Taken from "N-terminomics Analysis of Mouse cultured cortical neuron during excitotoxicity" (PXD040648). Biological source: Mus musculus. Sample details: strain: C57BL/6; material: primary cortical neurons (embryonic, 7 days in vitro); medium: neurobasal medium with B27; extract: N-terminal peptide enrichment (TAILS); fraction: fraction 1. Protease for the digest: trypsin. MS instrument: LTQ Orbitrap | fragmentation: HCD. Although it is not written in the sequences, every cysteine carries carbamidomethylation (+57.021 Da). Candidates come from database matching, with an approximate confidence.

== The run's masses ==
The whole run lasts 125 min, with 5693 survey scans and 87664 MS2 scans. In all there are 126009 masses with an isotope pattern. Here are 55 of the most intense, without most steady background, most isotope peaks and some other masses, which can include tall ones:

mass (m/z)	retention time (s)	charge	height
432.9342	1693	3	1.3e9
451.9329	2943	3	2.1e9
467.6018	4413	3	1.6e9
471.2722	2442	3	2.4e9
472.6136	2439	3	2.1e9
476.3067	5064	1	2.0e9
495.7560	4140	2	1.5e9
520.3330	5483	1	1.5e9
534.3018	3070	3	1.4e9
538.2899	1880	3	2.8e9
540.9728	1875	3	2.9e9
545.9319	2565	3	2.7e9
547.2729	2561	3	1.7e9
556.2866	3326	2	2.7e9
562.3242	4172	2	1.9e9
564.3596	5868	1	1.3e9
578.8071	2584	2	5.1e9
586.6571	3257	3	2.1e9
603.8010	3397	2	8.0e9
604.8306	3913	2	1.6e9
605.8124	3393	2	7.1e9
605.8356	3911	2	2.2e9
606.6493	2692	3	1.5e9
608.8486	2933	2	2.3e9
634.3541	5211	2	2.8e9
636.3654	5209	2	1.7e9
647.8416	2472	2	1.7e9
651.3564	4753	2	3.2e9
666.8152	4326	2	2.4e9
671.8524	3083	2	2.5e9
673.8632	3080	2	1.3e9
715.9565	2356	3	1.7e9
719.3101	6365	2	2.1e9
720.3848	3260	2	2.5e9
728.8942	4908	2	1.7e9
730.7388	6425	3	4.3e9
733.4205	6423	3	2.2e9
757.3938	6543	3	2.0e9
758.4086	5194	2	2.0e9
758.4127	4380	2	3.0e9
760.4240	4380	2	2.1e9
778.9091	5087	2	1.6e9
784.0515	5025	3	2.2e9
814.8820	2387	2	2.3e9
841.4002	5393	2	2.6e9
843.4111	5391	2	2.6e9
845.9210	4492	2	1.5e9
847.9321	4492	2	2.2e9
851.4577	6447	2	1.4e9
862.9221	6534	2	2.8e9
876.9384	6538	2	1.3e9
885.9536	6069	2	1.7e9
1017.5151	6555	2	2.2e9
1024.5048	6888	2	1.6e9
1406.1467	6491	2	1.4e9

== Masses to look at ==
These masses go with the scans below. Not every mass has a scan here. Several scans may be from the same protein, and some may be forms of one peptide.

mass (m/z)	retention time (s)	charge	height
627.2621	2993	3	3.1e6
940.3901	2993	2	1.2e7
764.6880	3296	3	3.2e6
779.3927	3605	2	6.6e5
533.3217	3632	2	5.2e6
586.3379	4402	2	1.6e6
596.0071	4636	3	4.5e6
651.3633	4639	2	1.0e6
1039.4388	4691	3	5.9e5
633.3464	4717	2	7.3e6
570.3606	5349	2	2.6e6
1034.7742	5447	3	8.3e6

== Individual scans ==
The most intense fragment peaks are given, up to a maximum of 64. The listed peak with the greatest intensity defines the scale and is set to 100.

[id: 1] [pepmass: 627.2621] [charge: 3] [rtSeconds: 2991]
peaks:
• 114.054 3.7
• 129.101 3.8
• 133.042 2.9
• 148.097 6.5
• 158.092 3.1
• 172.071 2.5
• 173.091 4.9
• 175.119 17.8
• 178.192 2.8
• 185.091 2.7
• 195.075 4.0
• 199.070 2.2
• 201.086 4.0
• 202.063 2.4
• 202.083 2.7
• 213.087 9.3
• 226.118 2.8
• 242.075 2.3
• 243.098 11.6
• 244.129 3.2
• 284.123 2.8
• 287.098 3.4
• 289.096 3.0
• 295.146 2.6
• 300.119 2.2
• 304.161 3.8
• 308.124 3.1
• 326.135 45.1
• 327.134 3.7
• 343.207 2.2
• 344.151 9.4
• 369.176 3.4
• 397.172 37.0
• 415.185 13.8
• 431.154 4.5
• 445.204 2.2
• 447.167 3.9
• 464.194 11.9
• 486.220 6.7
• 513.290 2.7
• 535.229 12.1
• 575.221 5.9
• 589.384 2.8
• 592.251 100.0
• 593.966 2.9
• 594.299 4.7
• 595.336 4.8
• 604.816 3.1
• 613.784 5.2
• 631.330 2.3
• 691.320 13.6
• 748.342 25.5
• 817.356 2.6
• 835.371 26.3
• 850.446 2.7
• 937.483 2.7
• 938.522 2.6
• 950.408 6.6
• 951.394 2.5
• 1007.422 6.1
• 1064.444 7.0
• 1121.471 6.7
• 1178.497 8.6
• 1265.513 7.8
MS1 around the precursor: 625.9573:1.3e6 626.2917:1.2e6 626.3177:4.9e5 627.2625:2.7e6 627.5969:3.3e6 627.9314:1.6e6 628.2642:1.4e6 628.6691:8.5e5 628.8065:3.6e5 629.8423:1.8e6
Best candidate: [Acetyl]-AETAAESGGGGDSGVGACER
Confidence: 99%
Other contenders: none
From: tRNA-dihydrouridine(47) synthase [NAD(P)(+)]-like (Dus3l, Q91XI1)
Ions assigned:
mz,ion
114.05,b1
133.04,immonium C(cam)
158.09,y1-NH3
172.07,internal-GGG
173.09,internal-TA
175.12,y1
201.09,internal-AE
202.08,internal-SGG
226.12,internal-TAA-H2O
243.10,b2
244.13,internal-TAA
287.10,internal-GGGD
289.10,internal-GAC
304.16,y2
326.14,b3-H2O
344.15,b3
397.17,b4-H2O
415.19,b4
447.17,y3-NH3
464.19,y3
486.22,b5
535.23,y4
575.22,y5-NH3
592.25,y5
691.32,y6
748.34,y7
817.36,y8-H2O
835.37,y8
950.41,y9
1007.42,y10
1064.44,y11
1121.47,y12
1178.50,y13
1265.51,y14

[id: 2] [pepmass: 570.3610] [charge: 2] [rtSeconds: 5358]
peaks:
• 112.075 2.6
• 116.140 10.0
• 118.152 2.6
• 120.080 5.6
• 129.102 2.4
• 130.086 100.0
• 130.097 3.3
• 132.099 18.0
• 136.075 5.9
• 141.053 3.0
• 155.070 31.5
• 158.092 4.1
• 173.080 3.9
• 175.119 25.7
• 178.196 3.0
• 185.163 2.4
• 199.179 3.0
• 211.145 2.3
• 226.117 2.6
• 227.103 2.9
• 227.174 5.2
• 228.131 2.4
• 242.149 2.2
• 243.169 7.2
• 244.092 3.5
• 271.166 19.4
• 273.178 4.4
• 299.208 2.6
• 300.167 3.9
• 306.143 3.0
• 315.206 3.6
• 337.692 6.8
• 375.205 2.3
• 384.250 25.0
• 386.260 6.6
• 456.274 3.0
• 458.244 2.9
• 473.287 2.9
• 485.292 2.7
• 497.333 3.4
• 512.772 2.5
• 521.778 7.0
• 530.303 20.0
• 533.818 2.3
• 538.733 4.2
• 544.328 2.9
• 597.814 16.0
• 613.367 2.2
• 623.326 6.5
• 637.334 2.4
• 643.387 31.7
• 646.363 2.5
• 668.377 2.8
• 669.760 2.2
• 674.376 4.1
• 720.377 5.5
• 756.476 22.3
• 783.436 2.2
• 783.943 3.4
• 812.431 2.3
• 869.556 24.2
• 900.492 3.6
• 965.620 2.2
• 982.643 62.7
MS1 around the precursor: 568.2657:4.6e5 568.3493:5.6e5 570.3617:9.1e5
Best candidate: [Dimethyl]-ELLIIGGVAAR
Confidence: 90%
Other contenders: none
From: ATP-dependent RNA helicase DDX1 (Ddx1, Q91VR5)
Ions assigned:
mz,ion
130.09,a1
158.09,y1-NH3
175.12,y1
199.18,internal-LL-CO
227.17,internal-LL
242.15,internal-VAA
243.17,a2
271.17,b2
300.17,y3-NH3
384.25,b3
473.29,y5
497.33,b4
530.30,y6
643.39,y7
756.48,y8
869.56,y9
965.62,b10
982.64,y10

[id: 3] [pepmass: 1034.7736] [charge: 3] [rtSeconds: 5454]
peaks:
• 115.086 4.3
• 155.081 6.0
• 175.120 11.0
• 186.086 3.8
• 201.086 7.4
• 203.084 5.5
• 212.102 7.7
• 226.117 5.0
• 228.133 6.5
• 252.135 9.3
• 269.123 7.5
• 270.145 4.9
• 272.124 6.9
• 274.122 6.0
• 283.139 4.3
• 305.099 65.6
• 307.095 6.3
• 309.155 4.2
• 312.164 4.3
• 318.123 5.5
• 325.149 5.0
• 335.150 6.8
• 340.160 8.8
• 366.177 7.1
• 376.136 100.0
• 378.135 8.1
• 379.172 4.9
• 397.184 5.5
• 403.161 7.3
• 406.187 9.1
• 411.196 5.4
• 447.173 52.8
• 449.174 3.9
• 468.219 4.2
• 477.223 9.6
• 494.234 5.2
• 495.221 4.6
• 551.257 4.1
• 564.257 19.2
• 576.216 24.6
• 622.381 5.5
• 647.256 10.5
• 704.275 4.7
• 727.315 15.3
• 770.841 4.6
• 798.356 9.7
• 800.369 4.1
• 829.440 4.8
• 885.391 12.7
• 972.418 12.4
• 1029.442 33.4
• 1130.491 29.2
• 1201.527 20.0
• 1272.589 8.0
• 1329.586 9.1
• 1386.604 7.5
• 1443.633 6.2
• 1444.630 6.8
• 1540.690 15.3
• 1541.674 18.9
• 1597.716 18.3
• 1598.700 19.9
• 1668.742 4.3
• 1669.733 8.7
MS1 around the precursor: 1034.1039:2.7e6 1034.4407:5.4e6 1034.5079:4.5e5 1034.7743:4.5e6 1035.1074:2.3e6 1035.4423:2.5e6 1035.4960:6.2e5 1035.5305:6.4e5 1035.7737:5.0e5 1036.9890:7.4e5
Best candidate: [Dimethyl]-M[Oxidation]MAAEAGSEEGGPATAGPGGGAATGSSAYSAACR
Confidence: 70%
Other contenders: [Dimethyl]-MM[Oxidation]AAEAGSEEGGPATAGPGGGAATGSSAYSAACR, 20%
Same sequence; the site is what is uncertain.
From: Ras GTPase-activating protein 1 (Rasa1, E9PYG6)
Ions assigned, assuming the first:
mz,ion
175.12,y1
186.09,internal-GGA
212.10,internal-GGP
226.12,internal-GPA
252.14,internal-PAT-H2O
269.12,internal-GPGG
270.15,internal-PAT
272.12,internal-AAE
274.12,y5-NH3++
283.14,internal-GGPA
318.12,y2-NH3
335.15,y2
340.16,internal-PGGGA
403.16,internal-MAAE
406.19,y3
411.20,internal-PGGGAA
477.22,y4
564.26,y5
727.32,y6
770.84,y17++
798.36,y7
885.39,y8
972.42,y9
1029.44,y10
1130.49,y11
1201.53,y12
1329.59,y14
1386.60,y15
1443.63,y16
1444.63,y16 13C
1540.69,y17
1597.72,y18
1668.74,y19

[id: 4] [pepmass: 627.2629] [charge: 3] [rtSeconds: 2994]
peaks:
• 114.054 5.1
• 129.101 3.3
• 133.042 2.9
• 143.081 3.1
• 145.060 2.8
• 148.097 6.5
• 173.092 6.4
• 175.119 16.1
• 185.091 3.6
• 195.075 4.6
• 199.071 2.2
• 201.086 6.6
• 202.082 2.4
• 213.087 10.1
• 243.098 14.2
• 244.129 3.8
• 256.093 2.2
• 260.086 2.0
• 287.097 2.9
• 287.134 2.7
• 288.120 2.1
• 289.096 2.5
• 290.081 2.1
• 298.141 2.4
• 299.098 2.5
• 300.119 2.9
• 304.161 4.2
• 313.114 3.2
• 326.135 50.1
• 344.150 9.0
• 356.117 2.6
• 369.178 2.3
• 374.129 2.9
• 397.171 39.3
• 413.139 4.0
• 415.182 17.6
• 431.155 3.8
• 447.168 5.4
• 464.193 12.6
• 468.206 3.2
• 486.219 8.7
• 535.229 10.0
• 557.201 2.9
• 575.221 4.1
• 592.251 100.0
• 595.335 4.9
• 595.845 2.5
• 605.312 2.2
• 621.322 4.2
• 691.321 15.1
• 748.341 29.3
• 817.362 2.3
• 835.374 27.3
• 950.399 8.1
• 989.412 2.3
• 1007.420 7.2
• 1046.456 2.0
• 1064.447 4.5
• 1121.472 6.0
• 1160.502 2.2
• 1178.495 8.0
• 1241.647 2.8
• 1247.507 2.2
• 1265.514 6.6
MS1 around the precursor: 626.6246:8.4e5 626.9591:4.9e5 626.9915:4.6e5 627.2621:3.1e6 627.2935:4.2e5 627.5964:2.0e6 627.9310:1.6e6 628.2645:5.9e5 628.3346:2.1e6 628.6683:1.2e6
The same precursor as scan 1 and at about the same time. Recurring here: that scan's y7, y8, y9, y10, y11, y12, y13 and y14.
Best candidate: [Acetyl]-AETAAESGGGGDSGVGACER
Confidence: 99%
Other contenders: none
From: tRNA-dihydrouridine(47) synthase [NAD(P)(+)]-like (Dus3l, Q91XI1)
Ions assigned:
mz,ion
114.05,b1
133.04,immonium C(cam)
143.08,internal-AA
145.06,internal-SG
173.09,internal-TA
175.12,y1
201.09,internal-AE
202.08,internal-SGG
243.10,b2
244.13,internal-TAA
260.09,internal-GDS
287.10,internal-GGGD
287.13,y2-NH3
288.12,internal-AES
289.10,internal-GAC
290.08,internal-CE
304.16,y2
326.14,b3-H2O
397.17,b4-H2O
415.18,b4
447.17,y3-NH3
464.19,y3
468.21,b5-H2O
486.22,b5
535.23,y4
575.22,y5-NH3
592.25,y5
691.32,y6
748.34,y7
817.36,y8-H2O
835.37,y8
950.40,y9
989.41,y10-H2O
1007.42,y10
1064.45,y11
1121.47,y12
1178.50,y13
1247.51,y14-H2O
1265.51,y14

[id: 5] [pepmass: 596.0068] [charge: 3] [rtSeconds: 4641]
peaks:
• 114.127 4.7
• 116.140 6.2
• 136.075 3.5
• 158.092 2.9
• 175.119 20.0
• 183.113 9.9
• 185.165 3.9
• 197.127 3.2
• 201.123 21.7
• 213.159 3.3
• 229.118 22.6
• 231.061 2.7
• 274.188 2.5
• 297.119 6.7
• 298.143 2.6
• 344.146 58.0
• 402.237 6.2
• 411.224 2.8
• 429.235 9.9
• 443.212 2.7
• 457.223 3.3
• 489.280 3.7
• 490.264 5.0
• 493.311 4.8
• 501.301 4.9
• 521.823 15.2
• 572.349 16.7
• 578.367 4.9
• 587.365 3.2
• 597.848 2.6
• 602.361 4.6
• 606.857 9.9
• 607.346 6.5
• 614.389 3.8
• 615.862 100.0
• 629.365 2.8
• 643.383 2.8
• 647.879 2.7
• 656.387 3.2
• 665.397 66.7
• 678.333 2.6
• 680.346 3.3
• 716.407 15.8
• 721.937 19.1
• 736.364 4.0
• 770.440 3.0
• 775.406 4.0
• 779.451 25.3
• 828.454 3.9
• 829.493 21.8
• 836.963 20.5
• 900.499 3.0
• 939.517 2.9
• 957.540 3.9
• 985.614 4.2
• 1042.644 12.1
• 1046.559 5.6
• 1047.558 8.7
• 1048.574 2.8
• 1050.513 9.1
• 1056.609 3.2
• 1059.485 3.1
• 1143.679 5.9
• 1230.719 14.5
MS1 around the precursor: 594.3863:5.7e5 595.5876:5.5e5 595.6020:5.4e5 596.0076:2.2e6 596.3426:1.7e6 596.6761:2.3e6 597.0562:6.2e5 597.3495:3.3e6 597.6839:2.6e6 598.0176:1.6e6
Best candidate: LDDLVSTGK[Dimethyl]LNLSQVR
Confidence: 90%
Other contenders: none
From: ATP-dependent RNA helicase DDX1 (Ddx1, Q91VR5)
Ions assigned:
mz,ion
158.09,y1-NH3
175.12,y1
185.17,internal-LV-CO
201.12,a2
213.16,internal-LV
229.12,b2
231.06,internal-DD
274.19,y2
344.15,b3
402.24,internal-STGK[Dimethyl]
429.24,a4
443.21,internal-DDLV
457.22,b4
489.28,y4
493.31,y8++
521.82,y9++
572.35,y10++
602.36,y5
606.86,y11-H2O++
607.35,y11-NH3++
615.86,y11++
656.39,y12-H2O++
665.40,y12++
716.41,y6
721.94,y13++
770.44,y14-H2O++
779.45,y14++
828.45,y15-NH3++
829.49,y7
836.96,y15++
939.52,b9-H2O
985.61,y8
1042.64,y9
1143.68,y10
1230.72,y11

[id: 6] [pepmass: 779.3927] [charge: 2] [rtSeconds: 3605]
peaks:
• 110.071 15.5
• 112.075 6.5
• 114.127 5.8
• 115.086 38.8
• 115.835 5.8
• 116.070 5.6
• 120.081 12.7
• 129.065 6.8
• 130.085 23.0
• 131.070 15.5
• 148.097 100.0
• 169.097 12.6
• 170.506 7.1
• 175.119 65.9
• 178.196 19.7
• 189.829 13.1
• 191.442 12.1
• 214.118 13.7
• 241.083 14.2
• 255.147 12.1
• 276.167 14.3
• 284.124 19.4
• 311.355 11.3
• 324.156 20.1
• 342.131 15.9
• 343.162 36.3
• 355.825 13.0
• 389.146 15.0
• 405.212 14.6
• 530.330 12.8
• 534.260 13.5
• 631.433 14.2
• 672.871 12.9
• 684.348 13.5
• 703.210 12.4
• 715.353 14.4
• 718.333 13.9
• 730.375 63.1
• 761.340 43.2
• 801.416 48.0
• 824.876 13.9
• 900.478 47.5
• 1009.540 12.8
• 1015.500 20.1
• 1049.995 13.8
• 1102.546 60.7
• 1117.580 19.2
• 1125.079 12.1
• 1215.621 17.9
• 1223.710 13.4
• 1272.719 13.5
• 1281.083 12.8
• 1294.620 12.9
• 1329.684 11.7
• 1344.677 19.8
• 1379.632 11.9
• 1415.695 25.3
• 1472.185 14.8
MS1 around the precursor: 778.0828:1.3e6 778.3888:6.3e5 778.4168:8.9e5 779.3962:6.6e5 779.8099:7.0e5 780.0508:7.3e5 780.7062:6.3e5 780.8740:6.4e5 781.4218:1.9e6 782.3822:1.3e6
Best candidate: [Dimethyl]-NAEISDVAPVEETR
Confidence: 90%
Other contenders: none
From: Guanine nucleotide-binding protein-like 3 (Gnl3, Q8CI11)
Ions assigned:
mz,ion
115.09,a1
169.10,internal-AP
175.12,y1
214.12,b2
276.17,y2
343.16,b3
405.21,y3
534.26,y4
730.38,y6
801.42,y7
900.48,y8
1015.50,y9
1102.55,y10
1215.62,y11
1344.68,y12
1415.70,y13

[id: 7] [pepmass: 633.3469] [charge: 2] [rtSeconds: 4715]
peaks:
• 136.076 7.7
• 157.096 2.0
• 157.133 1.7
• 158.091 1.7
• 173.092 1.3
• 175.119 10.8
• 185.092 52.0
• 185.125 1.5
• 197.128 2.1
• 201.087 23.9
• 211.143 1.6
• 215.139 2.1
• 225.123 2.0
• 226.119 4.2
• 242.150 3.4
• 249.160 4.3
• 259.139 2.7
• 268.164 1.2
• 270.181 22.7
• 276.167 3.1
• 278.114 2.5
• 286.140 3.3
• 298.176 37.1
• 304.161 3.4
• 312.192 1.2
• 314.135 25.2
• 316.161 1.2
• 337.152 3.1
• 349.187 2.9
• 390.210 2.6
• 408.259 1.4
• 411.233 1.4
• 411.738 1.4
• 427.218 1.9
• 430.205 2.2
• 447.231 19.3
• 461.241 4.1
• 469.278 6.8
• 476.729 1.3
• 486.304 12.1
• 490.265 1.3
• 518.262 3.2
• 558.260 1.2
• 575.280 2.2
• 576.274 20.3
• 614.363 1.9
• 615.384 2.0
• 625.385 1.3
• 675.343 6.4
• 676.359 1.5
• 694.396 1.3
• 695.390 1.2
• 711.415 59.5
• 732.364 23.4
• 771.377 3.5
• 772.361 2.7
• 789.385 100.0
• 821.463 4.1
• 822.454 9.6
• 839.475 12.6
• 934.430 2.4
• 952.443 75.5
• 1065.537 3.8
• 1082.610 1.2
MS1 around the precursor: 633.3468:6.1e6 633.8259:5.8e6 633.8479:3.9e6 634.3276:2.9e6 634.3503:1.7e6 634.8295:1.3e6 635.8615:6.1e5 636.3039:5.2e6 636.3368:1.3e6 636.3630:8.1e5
Best candidate: [Acetyl]-AAEIQPQPLTR
Confidence: 99%
Other contenders: none
From: WD repeat and FYVE domain-containing protein 2 (Wdfy2, Q8BUB4)
Ions assigned:
mz,ion
157.10,a2
158.09,y1-NH3
175.12,y1
185.09,b2
259.14,y2-NH3
276.17,y2
286.14,a3
312.19,internal-PLT
314.14,b3
411.23,y7-H2O++
411.74,y7-H2O++ 13C
427.22,b4
469.28,y4-NH3
486.30,y4
614.36,y5
694.40,y6-NH3
711.42,y6
821.46,y7-H2O
822.45,y7-NH3
839.48,y7

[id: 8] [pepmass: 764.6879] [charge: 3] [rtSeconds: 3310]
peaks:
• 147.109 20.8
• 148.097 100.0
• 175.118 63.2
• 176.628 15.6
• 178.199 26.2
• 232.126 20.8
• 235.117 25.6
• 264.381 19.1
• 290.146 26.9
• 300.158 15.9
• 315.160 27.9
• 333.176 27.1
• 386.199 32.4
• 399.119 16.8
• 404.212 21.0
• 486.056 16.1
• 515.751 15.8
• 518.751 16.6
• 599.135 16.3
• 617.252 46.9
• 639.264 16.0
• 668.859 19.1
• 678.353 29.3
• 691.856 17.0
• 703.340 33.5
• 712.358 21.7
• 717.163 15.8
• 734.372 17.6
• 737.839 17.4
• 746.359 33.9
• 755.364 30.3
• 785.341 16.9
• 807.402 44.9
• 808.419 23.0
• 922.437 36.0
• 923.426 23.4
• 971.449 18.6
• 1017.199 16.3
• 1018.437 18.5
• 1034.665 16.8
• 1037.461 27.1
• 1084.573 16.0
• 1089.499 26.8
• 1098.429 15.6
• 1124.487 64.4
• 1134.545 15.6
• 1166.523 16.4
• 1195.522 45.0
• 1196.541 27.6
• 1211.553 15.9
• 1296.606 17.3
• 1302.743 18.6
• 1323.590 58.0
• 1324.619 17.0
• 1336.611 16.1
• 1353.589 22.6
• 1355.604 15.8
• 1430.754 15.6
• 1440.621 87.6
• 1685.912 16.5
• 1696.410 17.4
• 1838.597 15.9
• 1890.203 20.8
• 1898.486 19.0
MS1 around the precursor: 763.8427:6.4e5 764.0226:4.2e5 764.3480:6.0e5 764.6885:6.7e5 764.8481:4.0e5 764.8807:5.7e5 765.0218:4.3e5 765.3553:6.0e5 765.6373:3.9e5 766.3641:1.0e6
Best candidate: [Dimethyl]-SQGDSNPAAIPHAAEDIQGDDR
Confidence: 40%
Other contenders: none
From: Platelet-activating factor acetylhydrolase IB subunit alpha2 (Pafah1b2, Q61206), if the peptide is right
Ions assigned:
mz,ion
175.12,y1
290.15,y2
617.25,b6
703.34,y6
737.84,b15++
785.34,b8
1018.44,y9
1089.50,y10
1323.59,y12

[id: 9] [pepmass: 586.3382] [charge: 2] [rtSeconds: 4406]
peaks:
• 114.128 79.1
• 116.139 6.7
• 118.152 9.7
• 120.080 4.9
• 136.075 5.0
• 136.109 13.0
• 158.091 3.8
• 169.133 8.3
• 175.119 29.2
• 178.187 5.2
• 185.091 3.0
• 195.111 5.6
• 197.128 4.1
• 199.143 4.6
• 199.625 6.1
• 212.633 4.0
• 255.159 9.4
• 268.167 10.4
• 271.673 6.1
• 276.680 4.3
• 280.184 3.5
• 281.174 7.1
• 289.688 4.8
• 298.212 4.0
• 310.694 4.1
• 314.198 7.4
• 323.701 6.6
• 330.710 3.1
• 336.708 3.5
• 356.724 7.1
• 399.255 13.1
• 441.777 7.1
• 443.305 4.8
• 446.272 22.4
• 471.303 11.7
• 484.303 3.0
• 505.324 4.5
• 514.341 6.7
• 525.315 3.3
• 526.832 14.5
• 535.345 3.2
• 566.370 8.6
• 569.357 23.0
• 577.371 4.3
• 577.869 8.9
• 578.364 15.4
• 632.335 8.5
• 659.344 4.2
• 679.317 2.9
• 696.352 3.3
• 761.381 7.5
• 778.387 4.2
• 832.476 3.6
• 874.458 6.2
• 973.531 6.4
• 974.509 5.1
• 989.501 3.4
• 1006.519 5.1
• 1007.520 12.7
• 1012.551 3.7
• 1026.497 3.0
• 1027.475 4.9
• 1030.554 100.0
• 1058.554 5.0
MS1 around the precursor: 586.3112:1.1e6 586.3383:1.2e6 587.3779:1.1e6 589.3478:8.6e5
Best candidate: [Dimethyl]-LGVLEADSAIR
Confidence: 90%
Other contenders: none
From: UPF0696 protein C11orf68 homolog (Bles03, Q8VD62)
Ions assigned:
mz,ion
114.13,a1
158.09,y1-NH3
175.12,y1
199.14,b2
298.21,b3
446.27,y4
632.34,y6
761.38,y7
874.46,y8
973.53,y9
1030.55,y10

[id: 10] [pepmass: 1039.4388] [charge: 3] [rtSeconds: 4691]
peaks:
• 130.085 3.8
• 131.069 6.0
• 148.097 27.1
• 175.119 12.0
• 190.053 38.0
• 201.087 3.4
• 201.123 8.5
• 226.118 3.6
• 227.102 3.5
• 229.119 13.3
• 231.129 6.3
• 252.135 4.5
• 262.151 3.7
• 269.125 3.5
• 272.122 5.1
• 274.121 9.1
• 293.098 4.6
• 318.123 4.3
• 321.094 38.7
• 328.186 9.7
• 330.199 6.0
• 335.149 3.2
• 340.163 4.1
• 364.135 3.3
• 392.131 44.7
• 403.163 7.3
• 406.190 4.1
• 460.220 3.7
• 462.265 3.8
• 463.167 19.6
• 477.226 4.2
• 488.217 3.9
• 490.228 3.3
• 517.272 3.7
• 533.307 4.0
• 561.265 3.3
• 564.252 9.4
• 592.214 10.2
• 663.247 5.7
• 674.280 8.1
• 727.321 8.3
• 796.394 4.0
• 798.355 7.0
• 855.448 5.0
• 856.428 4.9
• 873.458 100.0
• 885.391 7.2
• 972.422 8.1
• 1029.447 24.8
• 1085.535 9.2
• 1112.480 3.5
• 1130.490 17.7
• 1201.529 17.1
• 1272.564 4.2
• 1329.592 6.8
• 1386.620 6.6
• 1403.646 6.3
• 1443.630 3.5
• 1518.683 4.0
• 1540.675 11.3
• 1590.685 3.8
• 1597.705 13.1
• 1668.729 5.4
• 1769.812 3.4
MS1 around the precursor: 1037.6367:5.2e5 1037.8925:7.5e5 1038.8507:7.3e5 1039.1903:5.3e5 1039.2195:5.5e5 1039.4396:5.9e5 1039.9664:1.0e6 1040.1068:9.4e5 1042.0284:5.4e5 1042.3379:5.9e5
Best candidate: [Acetyl]-M[Oxidation]MAAEAGSEEGGPATAGPGGGAATGSSAYSAACR
Confidence: 85%
Other contenders: [Acetyl]-MM[Oxidation]AAEAGSEEGGPATAGPGGGAATGSSAYSAACR, 15%
Same sequence; the site is what is uncertain.
From: Ras GTPase-activating protein 1 (Rasa1, E9PYG6)
Ions assigned, assuming the first:
mz,ion
175.12,y1
190.05,b1
201.09,internal-AE
226.12,internal-GPA
269.13,internal-GPGG
272.12,internal-AAE
274.12,y5-NH3++
293.10,a2
318.12,y2-NH3
321.09,b2
335.15,y2
340.16,internal-PGGGA
364.14,a3
392.13,b3
403.16,internal-MAAE
406.19,y3
463.17,b4
477.23,y4
564.25,y5
592.21,b5
663.25,b6
727.32,y6
798.36,y7
885.39,y8
972.42,y9
1029.45,y10
1112.48,y11-H2O
1130.49,y11
1201.53,y12
1272.56,y13
1329.59,y14
1386.62,y15
1443.63,y16
1540.68,y17
1597.71,y18
1668.73,y19
1769.81,y20

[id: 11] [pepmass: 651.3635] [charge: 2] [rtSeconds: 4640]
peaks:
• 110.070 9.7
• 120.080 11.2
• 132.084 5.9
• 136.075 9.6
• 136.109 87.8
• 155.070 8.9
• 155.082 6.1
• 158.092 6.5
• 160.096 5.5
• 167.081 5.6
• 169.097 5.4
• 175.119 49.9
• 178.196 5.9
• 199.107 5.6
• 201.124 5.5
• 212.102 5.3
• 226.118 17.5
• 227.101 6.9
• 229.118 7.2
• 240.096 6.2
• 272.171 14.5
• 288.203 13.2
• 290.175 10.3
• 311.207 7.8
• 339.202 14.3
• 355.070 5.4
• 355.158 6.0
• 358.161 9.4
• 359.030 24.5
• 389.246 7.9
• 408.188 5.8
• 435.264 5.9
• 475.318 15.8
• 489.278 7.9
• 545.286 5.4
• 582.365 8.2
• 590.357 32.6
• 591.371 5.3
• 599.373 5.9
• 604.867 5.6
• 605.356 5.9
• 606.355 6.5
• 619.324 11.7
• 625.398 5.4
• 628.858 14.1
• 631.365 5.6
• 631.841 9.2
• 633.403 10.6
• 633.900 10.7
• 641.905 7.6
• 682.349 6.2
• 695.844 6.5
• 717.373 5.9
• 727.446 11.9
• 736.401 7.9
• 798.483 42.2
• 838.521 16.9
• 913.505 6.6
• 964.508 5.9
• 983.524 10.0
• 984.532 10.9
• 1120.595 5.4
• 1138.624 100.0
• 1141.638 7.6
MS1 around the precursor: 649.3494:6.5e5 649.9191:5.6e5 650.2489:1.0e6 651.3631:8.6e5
Best candidate: [Dimethyl:2H(4)]-MGPADAPSALALR
Confidence: 90%
Other contenders: none
From: Small integral membrane protein 10 like 1 (Smim10l1, A0A087WNQ7)
Ions assigned:
mz,ion
136.11,a1
155.08,internal-GP
158.09,y1-NH3
169.10,internal-PA
175.12,y1
226.12,internal-GPA
288.20,y2
355.16,internal-PADA
727.45,y7
798.48,y8
913.51,y9
1138.62,y12

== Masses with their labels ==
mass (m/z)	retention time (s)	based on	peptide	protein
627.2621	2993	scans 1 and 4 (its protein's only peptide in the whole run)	[Acetyl]-AETAAESGGGGDSGVGACER	Dus3l (rests on one peptide)
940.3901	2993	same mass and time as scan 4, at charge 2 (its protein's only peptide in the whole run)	[Acetyl]-AETAAESGGGGDSGVGACER	Dus3l (rests on one peptide)
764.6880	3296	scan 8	[Dimethyl]-SQGDSNPAAIPHAAEDIQGDDR (only a guess)	Pafah1b2, if the peptide is right
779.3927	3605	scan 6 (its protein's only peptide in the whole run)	[Dimethyl]-NAEISDVAPVEETR	Gnl3 (rests on one peptide)
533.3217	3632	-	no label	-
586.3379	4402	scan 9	[Dimethyl]-LGVLEADSAIR	Bles03
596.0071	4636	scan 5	LDDLVSTGK[Dimethyl]LNLSQVR	Ddx1
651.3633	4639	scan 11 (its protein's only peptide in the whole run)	[Dimethyl:2H(4)]-MGPADAPSALALR	Smim10l1 (rests on one peptide)
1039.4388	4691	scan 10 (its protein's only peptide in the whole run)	[Acetyl]-M[Oxidation]MAAEAGSEEGGPATAGPGGGAATGSSAYSAACR (site uncertain)	Rasa1 (rests on one peptide)
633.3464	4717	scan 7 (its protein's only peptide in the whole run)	[Acetyl]-AAEIQPQPLTR	Wdfy2 (rests on one peptide)
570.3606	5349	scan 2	[Dimethyl]-ELLIIGGVAAR	Ddx1
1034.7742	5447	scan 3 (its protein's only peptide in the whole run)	[Dimethyl]-M[Oxidation]MAAEAGSEEGGPATAGPGGGAATGSSAYSAACR (site uncertain)	Rasa1 (rests on one peptide)

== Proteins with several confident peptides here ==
- Scans 2 and 5: 2 peptides of ATP-dependent RNA helicase DDX1 (Ddx1, Q91VR5). These scans cover residues 320-330 and 350-365 of its 740 residues.